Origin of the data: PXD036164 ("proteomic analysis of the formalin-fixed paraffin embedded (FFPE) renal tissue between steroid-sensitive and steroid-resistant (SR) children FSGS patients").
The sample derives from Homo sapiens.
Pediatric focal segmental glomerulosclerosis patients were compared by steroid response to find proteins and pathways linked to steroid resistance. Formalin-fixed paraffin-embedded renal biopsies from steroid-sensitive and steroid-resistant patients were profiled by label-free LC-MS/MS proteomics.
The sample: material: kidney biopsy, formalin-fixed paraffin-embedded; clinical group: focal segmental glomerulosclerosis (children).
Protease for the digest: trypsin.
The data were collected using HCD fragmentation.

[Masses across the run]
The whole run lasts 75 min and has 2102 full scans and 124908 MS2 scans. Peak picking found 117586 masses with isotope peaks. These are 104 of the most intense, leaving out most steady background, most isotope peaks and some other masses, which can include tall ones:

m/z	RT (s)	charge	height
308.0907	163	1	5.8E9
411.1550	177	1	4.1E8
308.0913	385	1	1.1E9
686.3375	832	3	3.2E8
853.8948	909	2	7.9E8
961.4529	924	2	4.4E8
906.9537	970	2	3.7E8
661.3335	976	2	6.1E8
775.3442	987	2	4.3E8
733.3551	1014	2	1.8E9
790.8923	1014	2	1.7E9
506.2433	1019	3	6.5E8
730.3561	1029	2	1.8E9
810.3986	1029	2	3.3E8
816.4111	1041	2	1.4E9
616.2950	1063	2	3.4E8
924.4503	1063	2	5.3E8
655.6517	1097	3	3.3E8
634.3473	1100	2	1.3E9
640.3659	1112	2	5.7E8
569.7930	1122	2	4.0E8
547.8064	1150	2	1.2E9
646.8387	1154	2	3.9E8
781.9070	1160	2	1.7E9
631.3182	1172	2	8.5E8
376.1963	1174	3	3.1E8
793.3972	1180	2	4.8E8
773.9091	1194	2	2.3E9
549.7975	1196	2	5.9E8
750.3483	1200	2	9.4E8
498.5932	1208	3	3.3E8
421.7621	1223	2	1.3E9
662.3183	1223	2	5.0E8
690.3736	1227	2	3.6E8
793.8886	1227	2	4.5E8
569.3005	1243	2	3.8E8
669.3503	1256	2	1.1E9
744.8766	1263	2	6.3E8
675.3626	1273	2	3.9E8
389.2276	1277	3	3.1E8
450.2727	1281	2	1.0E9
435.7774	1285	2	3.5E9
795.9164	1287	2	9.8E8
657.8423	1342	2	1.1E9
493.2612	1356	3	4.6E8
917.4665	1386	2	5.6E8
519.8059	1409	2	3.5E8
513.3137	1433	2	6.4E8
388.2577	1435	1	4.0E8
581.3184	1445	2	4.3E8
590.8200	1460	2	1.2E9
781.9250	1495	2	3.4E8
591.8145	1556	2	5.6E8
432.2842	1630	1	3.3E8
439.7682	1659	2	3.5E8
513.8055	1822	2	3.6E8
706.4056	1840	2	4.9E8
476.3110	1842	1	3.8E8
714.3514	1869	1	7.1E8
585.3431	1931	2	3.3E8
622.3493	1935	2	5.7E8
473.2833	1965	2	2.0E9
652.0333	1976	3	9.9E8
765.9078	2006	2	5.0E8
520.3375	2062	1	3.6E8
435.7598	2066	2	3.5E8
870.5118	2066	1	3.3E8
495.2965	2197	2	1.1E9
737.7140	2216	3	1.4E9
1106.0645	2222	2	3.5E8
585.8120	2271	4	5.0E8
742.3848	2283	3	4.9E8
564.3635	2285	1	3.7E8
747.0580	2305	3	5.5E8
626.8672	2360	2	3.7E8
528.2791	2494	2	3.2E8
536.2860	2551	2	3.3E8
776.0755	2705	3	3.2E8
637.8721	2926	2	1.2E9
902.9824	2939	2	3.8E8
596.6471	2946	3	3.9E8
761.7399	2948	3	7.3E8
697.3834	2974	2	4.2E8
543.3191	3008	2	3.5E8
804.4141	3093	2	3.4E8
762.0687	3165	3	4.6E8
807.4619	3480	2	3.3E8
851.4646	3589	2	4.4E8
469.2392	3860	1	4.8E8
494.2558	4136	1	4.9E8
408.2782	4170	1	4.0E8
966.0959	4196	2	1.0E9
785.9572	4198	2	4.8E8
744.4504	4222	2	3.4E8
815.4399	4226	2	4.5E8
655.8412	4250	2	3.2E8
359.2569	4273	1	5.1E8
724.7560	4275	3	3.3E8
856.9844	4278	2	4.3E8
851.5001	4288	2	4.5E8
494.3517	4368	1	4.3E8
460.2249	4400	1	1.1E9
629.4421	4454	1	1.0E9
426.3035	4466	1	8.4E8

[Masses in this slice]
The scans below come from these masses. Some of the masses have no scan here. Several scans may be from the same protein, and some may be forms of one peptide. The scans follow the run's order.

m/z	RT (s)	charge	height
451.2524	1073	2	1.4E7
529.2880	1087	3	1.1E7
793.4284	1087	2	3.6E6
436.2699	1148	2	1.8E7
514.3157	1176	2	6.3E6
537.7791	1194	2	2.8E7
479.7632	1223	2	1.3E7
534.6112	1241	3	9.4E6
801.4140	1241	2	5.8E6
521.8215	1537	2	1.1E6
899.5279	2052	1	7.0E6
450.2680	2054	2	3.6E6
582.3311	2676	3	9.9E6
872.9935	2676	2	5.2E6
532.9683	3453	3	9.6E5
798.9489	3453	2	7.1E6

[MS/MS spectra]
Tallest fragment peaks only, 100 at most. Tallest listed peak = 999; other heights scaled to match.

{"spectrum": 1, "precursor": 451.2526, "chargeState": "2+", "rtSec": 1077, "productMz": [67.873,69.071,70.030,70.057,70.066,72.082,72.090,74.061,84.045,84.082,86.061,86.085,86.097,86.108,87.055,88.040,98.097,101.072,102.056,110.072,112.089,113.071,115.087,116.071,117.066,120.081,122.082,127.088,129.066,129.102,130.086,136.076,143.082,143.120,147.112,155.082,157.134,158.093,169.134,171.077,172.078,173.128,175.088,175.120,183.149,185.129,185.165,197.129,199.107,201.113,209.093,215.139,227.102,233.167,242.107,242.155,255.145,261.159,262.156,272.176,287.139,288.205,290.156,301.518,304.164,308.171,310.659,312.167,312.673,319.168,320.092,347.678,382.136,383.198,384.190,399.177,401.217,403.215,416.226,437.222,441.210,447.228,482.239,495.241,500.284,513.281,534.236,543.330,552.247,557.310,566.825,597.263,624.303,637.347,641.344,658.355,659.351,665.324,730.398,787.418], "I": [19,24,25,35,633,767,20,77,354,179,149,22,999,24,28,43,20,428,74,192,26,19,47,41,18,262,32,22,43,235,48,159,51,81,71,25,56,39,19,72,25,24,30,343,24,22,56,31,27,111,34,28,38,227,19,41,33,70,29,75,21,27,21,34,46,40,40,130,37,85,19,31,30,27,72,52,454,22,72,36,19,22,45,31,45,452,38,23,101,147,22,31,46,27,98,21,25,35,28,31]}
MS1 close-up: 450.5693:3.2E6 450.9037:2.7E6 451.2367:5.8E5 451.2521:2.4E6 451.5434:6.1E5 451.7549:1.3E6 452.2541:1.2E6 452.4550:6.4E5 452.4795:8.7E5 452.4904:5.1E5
Peaks accounted for: P immonium (70.066), Q-NH3 immonium (84.045), L/I immonium (86.097), Q immonium (101.072), R-NH3 immonium (112.089), F immonium (120.081), y1-NH3 (158.093), y1 (175.120), a2 (233.167), y2-NH3 (255.145), b2 (261.159), y2 (272.176), y6-H2O^2+ (312.167), y4 (416.226), y5 (513.281), y6-NH3 (624.303), y6 (641.344)
Putative peptide: FLQPGSPR
Chance of being right: 0.95
From: Glutathione S-transferase A1 (GSTA1, P08263) (or a close relative)

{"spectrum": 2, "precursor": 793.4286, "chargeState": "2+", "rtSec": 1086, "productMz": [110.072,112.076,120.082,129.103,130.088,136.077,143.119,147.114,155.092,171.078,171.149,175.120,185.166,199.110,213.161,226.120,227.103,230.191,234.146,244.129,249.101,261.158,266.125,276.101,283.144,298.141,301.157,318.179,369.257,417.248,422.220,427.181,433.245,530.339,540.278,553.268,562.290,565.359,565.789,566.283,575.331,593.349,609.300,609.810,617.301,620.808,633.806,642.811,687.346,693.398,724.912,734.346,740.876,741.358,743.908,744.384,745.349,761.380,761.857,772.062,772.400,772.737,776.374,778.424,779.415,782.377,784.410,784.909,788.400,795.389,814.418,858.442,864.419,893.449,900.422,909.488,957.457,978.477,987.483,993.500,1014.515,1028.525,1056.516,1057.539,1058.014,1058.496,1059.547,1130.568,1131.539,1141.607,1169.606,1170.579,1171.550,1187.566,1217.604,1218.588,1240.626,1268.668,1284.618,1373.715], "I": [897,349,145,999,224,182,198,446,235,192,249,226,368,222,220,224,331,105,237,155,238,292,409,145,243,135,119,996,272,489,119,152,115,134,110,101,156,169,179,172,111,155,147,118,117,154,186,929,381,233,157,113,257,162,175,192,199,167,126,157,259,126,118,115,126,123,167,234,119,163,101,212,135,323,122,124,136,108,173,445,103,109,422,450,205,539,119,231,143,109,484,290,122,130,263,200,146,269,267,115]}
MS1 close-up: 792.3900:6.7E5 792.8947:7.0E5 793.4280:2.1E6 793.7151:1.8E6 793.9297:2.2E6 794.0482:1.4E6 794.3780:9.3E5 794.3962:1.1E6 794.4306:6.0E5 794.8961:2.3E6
Peaks accounted for: H immonium (110.072), y1-H2O (129.103), y1-NH3 (130.088), Y immonium (136.077), y1 (147.114), a2 (185.166), b2 (213.161), y2-NH3 (244.129), y2 (261.158), y3-NH3 (301.157), y3 (318.179), b3 (369.257), y4 (417.248), YLVG internal (433.245), y5 (530.339), y10^2+ (565.789), b5-H2O (575.331), b5 (593.349), y11^2+ (609.300), y12^2+ (687.346), y6 (693.398), b7 (778.424), parent-H2O^2+ (784.410), parent-NH3^2+ (784.909), b8 (893.449), y9 (993.500), a9 (1028.525), b9 (1056.516), y10 (1130.568), a10 (1141.607), b10 (1169.606), y11 (1217.604), b11 (1268.668), y12 (1373.715)
Putative peptide: VLK[+27.9949]SHGQDYLVGNK
Chance of being right: 0.90
From: Glutathione S-transferase A1 (GSTA1, P08263) (or a close relative)

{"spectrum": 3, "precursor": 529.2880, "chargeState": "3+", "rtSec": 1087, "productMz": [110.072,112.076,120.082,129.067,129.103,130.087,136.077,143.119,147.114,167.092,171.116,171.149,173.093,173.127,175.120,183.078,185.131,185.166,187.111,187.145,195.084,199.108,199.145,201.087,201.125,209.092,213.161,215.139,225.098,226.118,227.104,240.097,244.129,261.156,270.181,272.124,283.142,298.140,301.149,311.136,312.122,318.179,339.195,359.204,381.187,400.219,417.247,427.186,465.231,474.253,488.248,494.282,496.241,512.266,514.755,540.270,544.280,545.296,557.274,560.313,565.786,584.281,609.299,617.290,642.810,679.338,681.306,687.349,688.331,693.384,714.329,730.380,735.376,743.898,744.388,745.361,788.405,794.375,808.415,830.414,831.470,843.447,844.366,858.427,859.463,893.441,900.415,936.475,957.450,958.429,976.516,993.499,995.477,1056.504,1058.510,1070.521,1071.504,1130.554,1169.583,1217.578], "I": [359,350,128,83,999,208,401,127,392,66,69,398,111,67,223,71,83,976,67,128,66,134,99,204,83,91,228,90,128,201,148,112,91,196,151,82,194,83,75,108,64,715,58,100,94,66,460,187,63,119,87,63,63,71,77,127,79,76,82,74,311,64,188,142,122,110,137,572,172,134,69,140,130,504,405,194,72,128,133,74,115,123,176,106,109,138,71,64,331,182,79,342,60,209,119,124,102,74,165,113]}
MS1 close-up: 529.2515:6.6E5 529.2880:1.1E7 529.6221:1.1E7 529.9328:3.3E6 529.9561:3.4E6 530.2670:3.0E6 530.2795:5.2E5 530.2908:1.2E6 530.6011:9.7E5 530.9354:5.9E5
Same neutral mass as scan 2, in a different charge state and at about the same time. The peaks in common include that scan's y4, y6, y9, y10, y10^2+, y11, y11^2+ and y12^2+.
Peaks accounted for: H immonium (110.072), y1-H2O (129.103), y1-NH3 (130.087), Y immonium (136.077), y1 (147.114), b3^2+ (185.131), a2 (185.166), b2 (213.161), SH internal (225.098), y2-NH3 (244.129), y2 (261.156), LK[+27.9949] internal (270.181), y3-NH3 (301.149), y3 (318.179), K[+27.9949]SH internal (381.187), y4-NH3 (400.219), y4 (417.247), y9-H2O^2+ (488.248), y10-NH3^2+ (557.274), y10^2+ (565.786), y11^2+ (609.299), y12^2+ (687.349), y6 (693.384), y13-NH3^2+ (735.376), y13^2+ (743.898), y7 (808.415), b8 (893.441), y8 (936.475), y9 (993.499), b9 (1056.504), y10 (1130.554), b10 (1169.583), y11 (1217.578)
Putative peptide: VLK[+27.9949]SHGQDYLVGNK
Chance of being right: 0.90
From: Glutathione S-transferase A1 (GSTA1, P08263) (or a close relative)

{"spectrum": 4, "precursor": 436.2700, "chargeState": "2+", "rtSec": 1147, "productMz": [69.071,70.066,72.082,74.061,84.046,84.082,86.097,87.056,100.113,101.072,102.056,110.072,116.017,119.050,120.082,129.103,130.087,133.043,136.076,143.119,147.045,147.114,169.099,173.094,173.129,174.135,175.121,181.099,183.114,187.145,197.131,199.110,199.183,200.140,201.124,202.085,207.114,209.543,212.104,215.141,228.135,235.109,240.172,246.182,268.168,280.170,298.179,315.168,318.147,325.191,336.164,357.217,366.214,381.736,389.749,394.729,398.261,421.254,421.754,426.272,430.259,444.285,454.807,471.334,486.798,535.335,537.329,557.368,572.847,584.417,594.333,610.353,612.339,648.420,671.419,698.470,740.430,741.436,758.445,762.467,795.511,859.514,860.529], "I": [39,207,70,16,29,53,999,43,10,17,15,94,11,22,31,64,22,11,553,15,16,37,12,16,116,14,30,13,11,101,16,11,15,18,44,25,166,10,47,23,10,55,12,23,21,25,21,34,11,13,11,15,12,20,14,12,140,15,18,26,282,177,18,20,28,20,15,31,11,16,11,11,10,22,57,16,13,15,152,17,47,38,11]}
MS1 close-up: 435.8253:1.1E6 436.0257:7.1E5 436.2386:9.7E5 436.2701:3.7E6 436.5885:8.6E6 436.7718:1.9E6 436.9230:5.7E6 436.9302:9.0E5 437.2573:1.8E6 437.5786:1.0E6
Peaks accounted for: P immonium (70.066), V immonium (72.082), T immonium (74.061), K-NH3 immonium (84.082), L/I immonium (86.097), N immonium (87.056), y1-H2O (129.103), y1-NH3 (130.087), y1 (147.114), a2 (173.129), a2 isotope (174.135), PT-H2O internal (181.099), b2-H2O (183.114), PT internal (199.110), NL-CO internal (200.140), b2 (201.124), SN internal (202.085), NL internal (228.135), y2 (246.182), PTV internal (298.179), b3 (315.168), NLP internal (325.191), y4-H2O (426.272), y4 (444.285), y5 (557.368), y7-H2O (740.430), y7 (758.445)
Putative peptide: ISNLPTVK
Chance of being right: 0.99
From: Glutathione S-transferase A1 (GSTA1, P08263) (or a close relative)

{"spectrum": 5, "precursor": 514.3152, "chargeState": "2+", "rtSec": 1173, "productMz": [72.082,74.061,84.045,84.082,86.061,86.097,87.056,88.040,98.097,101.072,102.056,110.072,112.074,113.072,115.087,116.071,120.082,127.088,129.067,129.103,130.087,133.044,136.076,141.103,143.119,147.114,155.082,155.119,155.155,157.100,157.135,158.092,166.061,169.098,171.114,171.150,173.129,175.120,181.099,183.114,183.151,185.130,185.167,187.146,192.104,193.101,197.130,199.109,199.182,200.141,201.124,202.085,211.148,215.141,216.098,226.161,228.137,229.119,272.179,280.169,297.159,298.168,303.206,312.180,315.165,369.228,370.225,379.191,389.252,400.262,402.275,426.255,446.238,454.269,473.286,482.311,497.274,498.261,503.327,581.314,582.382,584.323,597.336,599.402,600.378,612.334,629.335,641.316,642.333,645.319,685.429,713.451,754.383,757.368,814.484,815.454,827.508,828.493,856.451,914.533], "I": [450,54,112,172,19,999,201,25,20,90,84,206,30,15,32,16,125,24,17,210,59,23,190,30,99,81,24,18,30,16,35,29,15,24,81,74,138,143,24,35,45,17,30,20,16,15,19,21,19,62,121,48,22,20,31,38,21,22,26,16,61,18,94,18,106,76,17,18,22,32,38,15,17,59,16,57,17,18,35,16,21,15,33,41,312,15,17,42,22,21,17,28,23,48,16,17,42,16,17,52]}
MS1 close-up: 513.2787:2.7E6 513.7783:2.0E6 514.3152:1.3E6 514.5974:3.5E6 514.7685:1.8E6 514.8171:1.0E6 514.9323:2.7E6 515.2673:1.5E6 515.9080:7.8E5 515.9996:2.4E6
Relative to scan 4, the neutral mass is about 156.09 Da heavier. Shared peaks include scan 4's b2, b3 and y1. Moved by the same mass: scan 4's y2 to 402.275 (y3 here), y4 to 600.378 (y5 here), y5 to 713.451 (y6 here), y7 to 914.533 (y8 here).
Peaks accounted for: V immonium (72.082), T immonium (74.061), K-NH3 immonium (84.082), L/I immonium (86.097), N immonium (87.056), y1-H2O (129.103), y1-NH3 (130.087), y1 (147.114), PT-CO internal (171.114), a2 (173.129), PT-H2O internal (181.099), b2-H2O (183.114), LP-CO internal (183.151), PT internal (199.109), NL-CO internal (200.141), b2 (201.124), SN internal (202.085), LP internal (211.148), NL internal (228.137), b3-H2O (297.159), y2 (303.206), b3 (315.165), y3 (402.275), PTVK[+27.9949] internal (454.269), y4 (503.327), y5 (600.378), y6 (713.451), y7 (827.508), y8 (914.533)
Putative peptide: ISNLPTVK[+27.9949]K
Chance of being right: 0.90
From: Glutathione S-transferase A1 (GSTA1, P08263) (or a close relative)

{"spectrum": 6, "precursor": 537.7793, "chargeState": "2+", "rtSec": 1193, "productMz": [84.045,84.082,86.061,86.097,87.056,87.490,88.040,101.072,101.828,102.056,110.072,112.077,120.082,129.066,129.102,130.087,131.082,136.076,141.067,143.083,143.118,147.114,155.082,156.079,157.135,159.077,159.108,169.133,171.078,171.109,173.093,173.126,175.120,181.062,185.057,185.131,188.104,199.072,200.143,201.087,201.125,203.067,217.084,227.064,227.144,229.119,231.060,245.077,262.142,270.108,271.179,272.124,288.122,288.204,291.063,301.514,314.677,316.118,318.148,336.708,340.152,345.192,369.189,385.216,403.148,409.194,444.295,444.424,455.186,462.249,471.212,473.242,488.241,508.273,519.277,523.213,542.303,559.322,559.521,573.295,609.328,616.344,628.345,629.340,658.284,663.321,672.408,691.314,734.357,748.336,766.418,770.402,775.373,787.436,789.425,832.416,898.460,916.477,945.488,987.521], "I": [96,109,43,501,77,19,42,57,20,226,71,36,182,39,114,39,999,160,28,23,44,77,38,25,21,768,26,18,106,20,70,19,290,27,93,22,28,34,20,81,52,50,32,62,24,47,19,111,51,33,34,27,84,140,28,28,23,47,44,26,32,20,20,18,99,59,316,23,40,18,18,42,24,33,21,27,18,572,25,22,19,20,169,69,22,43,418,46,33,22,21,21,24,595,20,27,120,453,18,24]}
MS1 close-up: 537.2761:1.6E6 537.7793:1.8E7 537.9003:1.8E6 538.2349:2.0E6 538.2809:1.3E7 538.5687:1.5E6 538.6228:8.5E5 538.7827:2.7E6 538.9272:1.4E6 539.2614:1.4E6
Peaks accounted for: E-H2O immonium (84.045), L/I immonium (86.097), D immonium (88.040), E immonium (102.056), a2 (131.082), b2-H2O (141.067), b2 (159.077), AE-CO internal (173.093), y1 (175.120), AE internal (201.087), DL-CO internal (201.125), ED-CO internal (217.084), DL internal (229.119), ED internal (245.077), b3-H2O (270.108), y2-NH3 (271.179), DK[+27.9949] internal (272.124), b3 (288.122), y2 (288.204), AED internal (316.118), y5^2+ (336.708), y6-H2O^2+ (385.216), b4 (403.148), y3 (444.295), y4-NH3 (542.303), y4 (559.322), y5 (672.408), y6-NH3 (770.402), y6 (787.436), y7-H2O (898.460), y7 (916.477), y8 (987.521)
Putative peptide: SAEDLDK[+27.9949]LR
Chance of being right: 0.90
From: Glutathione S-transferase A1 (GSTA1, P08263) (or a close relative)

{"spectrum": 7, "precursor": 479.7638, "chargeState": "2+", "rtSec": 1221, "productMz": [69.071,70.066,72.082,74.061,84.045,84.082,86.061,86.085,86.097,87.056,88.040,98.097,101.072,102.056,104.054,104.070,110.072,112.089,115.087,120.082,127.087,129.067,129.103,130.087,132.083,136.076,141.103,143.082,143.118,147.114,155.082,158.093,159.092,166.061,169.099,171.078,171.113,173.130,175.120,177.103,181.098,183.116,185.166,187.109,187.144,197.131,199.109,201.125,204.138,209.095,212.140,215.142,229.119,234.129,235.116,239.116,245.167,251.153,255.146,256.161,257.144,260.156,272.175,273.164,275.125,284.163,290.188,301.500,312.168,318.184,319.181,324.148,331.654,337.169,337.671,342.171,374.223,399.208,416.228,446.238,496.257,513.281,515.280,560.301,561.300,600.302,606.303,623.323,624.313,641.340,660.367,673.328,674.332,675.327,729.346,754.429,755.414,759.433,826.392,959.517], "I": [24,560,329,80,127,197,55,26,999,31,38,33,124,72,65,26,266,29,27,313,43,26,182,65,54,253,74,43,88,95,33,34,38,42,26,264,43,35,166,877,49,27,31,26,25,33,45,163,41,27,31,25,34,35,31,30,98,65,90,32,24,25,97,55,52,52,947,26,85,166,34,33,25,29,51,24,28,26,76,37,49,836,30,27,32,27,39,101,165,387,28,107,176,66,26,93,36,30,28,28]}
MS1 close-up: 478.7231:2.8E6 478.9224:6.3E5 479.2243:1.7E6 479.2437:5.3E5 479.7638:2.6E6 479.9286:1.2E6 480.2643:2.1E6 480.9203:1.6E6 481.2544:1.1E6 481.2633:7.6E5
Against scan 1, this peptide measures about 57.02 Da heavier. Recurring here: that scan's y1, y2, y4, y5 and y6. Shifted by that mass: that scan's b2 to 318.184.
Peaks accounted for: P immonium (70.066), Q-NH3 immonium (84.045), L/I immonium (86.097), Q immonium (101.072), R-NH3 immonium (112.089), F immonium (120.082), PG-CO internal (127.087), PG internal (155.082), y1-NH3 (158.093), y1 (175.120), a1 (177.103), y2-NH3 (255.146), y5^2+ (257.144), y2 (272.175), a2 (290.188), y6-H2O^2+ (312.168), b2 (318.184), y4-NH3 (399.208), y4 (416.228), b3 (446.238), y5-NH3 (496.257), y5 (513.281), y6-H2O (623.323), y6-NH3 (624.313), y6 (641.340), y7 (754.429)
Putative peptide: [+57.0215]-FLQPGSPR
Chance of being right: 0.85
Competing matches: another sequence or form, probability 0.15
From: Glutathione S-transferase A1 (GSTA1, P08263) (or a close relative)

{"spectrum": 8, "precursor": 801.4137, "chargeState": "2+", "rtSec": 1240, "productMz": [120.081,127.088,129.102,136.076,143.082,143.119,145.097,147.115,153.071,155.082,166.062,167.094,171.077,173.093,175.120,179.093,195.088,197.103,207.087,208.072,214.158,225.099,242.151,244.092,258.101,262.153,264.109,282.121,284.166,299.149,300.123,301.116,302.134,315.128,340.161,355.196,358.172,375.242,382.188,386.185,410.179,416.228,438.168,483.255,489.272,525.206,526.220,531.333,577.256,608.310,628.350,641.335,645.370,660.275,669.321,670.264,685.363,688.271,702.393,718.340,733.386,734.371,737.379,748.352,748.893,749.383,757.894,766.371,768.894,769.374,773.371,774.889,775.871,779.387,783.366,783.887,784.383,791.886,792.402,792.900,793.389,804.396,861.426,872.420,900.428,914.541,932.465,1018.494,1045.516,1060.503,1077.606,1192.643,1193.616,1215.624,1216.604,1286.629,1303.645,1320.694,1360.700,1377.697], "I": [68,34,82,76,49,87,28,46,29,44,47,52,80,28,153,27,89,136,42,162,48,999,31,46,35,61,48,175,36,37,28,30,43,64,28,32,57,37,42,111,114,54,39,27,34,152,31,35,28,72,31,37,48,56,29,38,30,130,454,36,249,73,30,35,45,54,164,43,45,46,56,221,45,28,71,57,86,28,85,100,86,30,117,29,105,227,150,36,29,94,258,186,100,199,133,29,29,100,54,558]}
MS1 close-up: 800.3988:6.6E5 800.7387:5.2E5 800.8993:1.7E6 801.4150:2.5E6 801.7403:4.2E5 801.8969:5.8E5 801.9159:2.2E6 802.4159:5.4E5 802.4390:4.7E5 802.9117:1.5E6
Peaks accounted for: Y immonium (136.076), HG-CO internal (167.094), y1 (175.120), HG internal (195.088), a2 (197.103), b2-H2O (207.087), b2 (225.099), QD internal (244.092), y2 (262.153), b3-H2O (264.109), b3 (282.121), GQD internal (301.116), y3 (375.242), a4 (382.188), b4 (410.179), b5 (525.206), y4 (531.333), y5-NH3 (628.350), y5 (645.370), a6 (660.275), b6-H2O (670.264), y6-NH3 (685.363), b6 (688.271), y6 (702.393), y13-H2O^2+ (748.893), y13-NH3^2+ (749.383), y13^2+ (757.894), parent-H2O^2+ (792.402), parent-NH3^2+ (792.900), b8 (900.428), y8 (914.541), y9 (1077.606), y10 (1192.643), y11 (1320.694), y12-NH3 (1360.700)
Putative peptide: SHGQDYLVGNK[+27.9949]LSR
Chance of being right: 0.90
From: Glutathione S-transferase A1 (GSTA1, P08263) (or a close relative)

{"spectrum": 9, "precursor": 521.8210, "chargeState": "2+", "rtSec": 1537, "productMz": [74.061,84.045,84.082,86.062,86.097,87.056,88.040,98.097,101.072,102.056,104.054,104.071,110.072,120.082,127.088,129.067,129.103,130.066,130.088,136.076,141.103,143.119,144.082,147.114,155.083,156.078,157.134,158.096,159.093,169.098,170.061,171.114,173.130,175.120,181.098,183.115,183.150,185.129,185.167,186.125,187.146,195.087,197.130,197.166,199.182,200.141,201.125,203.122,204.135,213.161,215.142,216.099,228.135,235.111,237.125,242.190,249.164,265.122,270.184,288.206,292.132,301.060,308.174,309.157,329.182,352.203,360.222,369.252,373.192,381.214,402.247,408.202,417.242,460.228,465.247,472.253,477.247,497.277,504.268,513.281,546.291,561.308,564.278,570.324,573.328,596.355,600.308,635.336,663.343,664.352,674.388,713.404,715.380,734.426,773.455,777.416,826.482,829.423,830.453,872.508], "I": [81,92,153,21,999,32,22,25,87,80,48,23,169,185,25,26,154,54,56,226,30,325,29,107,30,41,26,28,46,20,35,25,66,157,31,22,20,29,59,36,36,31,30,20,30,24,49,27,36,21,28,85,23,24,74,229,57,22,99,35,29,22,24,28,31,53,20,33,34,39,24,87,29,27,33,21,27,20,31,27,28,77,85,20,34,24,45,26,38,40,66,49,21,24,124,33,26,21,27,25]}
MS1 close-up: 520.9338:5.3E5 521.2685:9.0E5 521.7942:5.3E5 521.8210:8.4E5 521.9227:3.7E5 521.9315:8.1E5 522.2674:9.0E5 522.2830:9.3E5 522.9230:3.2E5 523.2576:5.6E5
Peaks accounted for: K-NH3 immonium (84.082), L/I immonium (86.097), y1-H2O (129.103), y1-NH3 (130.088), a1 (143.119), y1 (147.114), b1 (171.114), y2-H2O (186.125), y2 (204.135), a2 (242.190), b2 (270.184), y8-NH3^2+ (329.182), y4 (360.222), b3 (369.252), y5 (417.242), y7 (561.308), y8 (674.388), y9 (773.455)
Putative peptide: [+57.0215]-LVVLGSGGVGK
Chance of being right: 0.75
Competing matches: another sequence or form, probability 0.25
From: Ras-related protein Rap-1A (RAP1A, P62834) (or a close relative), if the peptide is right

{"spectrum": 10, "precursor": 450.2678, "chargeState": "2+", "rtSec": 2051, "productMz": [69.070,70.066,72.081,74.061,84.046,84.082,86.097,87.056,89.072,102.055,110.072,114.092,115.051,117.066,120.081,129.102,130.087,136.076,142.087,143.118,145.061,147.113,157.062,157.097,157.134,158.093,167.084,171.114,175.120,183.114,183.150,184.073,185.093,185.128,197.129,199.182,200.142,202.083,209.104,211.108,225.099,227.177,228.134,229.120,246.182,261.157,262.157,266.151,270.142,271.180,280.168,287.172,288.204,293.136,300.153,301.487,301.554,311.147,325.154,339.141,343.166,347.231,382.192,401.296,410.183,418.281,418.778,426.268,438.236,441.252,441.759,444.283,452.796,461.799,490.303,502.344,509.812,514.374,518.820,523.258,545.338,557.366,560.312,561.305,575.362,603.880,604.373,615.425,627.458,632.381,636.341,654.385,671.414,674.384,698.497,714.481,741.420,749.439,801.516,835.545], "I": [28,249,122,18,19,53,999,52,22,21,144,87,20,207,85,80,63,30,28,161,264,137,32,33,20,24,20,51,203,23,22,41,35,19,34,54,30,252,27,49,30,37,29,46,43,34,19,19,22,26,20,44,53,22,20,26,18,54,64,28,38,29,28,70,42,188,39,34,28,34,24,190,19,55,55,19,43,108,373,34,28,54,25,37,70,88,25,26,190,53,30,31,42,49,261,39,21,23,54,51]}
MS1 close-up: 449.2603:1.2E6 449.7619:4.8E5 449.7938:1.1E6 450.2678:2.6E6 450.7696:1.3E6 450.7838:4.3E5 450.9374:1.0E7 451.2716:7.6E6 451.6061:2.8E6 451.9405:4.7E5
Compared with scan 4, this peptide measures about 28.00 Da heavier. Recurring here: that scan's y1, y2, y4 and y5. Moved by the same mass: that scan's b2 to 229.120, b3 to 343.166.
Peaks accounted for: P immonium (70.066), V immonium (72.081), T immonium (74.061), K-NH3 immonium (84.082), L/I immonium (86.097), N immonium (87.056), a1 (114.092), y1-H2O (129.102), y1-NH3 (130.087), b1 (142.087), y1 (147.113), b2-H2O (211.108), b2 (229.120), y2 (246.182), b3-H2O (325.154), b3 (343.166), y3 (347.231), y4-H2O (426.268), b4-H2O (438.236), parent-H2O^2+ (441.252), y4 (444.283), y5 (557.366), b6-H2O (636.341), y6-NH3 (654.385), y6 (671.414), y7-NH3 (741.420)
Putative peptide: [+27.9949]-ISNLPTVK
Chance of being right: 0.90
From: Glutathione S-transferase A1 (GSTA1, P08263) (or a close relative)

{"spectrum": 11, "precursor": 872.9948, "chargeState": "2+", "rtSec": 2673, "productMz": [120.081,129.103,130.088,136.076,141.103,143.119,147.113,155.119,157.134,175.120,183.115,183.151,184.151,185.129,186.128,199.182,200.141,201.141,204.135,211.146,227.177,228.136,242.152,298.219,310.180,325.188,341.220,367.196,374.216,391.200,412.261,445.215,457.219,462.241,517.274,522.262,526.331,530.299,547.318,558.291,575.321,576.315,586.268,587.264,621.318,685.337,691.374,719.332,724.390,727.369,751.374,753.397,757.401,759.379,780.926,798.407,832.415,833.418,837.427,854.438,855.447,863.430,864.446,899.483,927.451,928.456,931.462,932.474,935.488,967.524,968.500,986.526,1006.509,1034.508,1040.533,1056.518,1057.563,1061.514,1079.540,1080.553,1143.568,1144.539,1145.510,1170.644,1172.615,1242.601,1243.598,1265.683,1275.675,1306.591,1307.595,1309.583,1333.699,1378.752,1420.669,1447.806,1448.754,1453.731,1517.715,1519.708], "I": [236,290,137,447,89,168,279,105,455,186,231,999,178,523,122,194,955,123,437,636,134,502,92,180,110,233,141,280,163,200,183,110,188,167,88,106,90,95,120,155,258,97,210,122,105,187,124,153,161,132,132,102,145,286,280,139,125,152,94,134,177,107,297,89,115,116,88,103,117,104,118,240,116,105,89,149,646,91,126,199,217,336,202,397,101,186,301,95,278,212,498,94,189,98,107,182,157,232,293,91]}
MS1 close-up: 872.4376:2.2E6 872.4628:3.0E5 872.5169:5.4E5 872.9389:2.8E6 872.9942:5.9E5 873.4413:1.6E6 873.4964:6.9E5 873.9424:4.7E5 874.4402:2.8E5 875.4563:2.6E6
Peaks accounted for: y1-H2O (129.103), y1-NH3 (130.088), Y immonium (136.076), y1 (147.113), a2 (157.134), b2 (185.129), y2 (204.135), ILN internal (341.220), y3 (367.196), b4 (412.261), a5 (547.318), b5-NH3 (558.291), b5 (575.321), b10^2+ (576.315), y12^2+ (724.390), y6 (757.401), y13^2+ (780.926), y7 (899.483), y8 (986.526), y9-NH3 (1040.533), y9 (1057.563), y10 (1170.644), b11 (1265.683), y11 (1333.699), b12 (1378.752)
Putative peptide: AILNYIASK[+14.0157]YNLYGK
Chance of being right: 0.85
Competing matches: another sequence or form, probability 0.15
From: Glutathione S-transferase A1 (GSTA1, P08263) (or a close relative)

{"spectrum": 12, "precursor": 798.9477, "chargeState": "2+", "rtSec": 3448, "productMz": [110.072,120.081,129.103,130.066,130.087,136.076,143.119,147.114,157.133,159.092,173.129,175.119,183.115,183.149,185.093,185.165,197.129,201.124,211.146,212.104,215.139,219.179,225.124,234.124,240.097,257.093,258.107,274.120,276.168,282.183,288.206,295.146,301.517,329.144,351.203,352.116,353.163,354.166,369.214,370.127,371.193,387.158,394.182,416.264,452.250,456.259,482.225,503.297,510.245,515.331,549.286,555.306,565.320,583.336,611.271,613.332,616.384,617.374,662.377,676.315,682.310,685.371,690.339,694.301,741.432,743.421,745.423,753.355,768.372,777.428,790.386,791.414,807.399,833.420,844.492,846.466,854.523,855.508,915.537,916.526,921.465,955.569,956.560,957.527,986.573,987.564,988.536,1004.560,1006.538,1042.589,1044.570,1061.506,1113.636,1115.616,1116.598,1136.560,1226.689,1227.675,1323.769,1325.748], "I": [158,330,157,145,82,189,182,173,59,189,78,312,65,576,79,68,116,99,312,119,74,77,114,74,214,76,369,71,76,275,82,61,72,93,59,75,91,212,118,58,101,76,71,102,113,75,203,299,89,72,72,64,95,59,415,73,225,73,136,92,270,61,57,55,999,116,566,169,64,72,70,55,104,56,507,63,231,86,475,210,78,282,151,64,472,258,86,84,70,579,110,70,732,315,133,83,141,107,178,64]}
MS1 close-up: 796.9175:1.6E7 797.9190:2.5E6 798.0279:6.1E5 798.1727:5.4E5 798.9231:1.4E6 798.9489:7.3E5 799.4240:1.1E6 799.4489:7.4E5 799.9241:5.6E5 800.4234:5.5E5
Peaks accounted for: W immonium (159.092), y1 (175.119), b2 (274.120), PIA internal (282.183), b3-H2O (353.163), SPIA internal (369.214), y4 (515.331), y12^2+ (662.377), y6 (741.432), y7 (854.523), y8 (955.569), y9 (1042.589), y10 (1113.636), y11 (1226.689), y12 (1323.769)
Putative peptide: WSPIASTLPELVQR
Chance of being right: 0.99
From: Dynactin subunit 2 (DCTN2, Q13561)

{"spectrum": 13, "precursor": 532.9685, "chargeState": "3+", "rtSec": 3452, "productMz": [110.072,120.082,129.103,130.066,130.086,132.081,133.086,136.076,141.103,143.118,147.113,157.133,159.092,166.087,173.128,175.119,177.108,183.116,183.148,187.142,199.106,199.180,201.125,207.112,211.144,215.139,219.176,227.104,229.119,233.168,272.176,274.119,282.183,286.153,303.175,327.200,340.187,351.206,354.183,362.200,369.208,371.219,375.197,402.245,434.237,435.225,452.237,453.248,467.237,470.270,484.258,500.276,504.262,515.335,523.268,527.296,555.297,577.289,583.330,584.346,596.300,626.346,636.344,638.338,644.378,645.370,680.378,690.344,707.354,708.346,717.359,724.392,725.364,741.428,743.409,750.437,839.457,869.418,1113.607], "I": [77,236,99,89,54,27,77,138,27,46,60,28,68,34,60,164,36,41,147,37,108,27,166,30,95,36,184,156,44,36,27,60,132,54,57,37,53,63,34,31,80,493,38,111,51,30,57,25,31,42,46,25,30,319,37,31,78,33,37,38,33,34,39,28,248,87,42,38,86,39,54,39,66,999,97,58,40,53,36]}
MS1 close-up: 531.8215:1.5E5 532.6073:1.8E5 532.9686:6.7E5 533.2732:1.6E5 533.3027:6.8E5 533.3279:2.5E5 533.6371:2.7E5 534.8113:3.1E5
The same neutral mass as scan 12, in a different charge state and at about the same time. The peaks in common include that scan's b2, y1, y4 and y6.
Peaks accounted for: W immonium (159.092), y1 (175.119), PI-CO internal (183.148), PI internal (211.144), TL internal (215.139), PE internal (227.104), b2 (274.119), PIA internal (282.183), y2-NH3 (286.153), y2 (303.175), LPE internal (340.187), y6^2+ (371.219), y3 (402.245), b4 (484.258), y4 (515.335), parent-NH3^3+ (527.296), b5 (555.297), y5 (644.378), y6-NH3 (724.392), b7-H2O (725.364), y6 (741.428), y10 (1113.607)
Putative peptide: WSPIASTLPELVQR
Chance of being right: 0.99
From: Dynactin subunit 2 (DCTN2, Q13561)

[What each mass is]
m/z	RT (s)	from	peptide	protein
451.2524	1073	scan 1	FLQPGSPR	GSTA1 (or a close relative)
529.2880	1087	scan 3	VLK[+27.9949]SHGQDYLVGNK	GSTA1 (or a close relative)
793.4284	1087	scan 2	VLK[+27.9949]SHGQDYLVGNK	GSTA1 (or a close relative)
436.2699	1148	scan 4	ISNLPTVK	GSTA1 (or a close relative)
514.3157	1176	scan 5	ISNLPTVK[+27.9949]K	GSTA1 (or a close relative)
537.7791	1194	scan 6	SAEDLDK[+27.9949]LR	GSTA1 (or a close relative)
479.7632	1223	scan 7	[+57.0215]-FLQPGSPR	GSTA1 (or a close relative)
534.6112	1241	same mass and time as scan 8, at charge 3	SHGQDYLVGNK[+27.9949]LSR	GSTA1 (or a close relative)
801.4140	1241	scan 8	SHGQDYLVGNK[+27.9949]LSR	GSTA1 (or a close relative)
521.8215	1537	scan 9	[+57.0215]-LVVLGSGGVGK (uncertain)	RAP1A (or a close relative), if the peptide is right
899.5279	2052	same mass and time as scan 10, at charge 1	[+27.9949]-ISNLPTVK	GSTA1 (or a close relative)
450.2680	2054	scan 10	[+27.9949]-ISNLPTVK	GSTA1 (or a close relative)
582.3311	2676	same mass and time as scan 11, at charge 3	AILNYIASK[+14.0157]YNLYGK	GSTA1 (or a close relative)
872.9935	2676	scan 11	AILNYIASK[+14.0157]YNLYGK	GSTA1 (or a close relative)
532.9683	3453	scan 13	WSPIASTLPELVQR	DCTN2
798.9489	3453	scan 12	WSPIASTLPELVQR	DCTN2

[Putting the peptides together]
- Scans 1, 2, 3, 4, 5, 6, 7, 8, 10 and 11: 7 peptides of Glutathione S-transferase A1 (GSTA1, P08263). These scans cover residues 37-45, 70-84, 139-155 and 188-204 of its 222 residues. Each could also come from a close relative.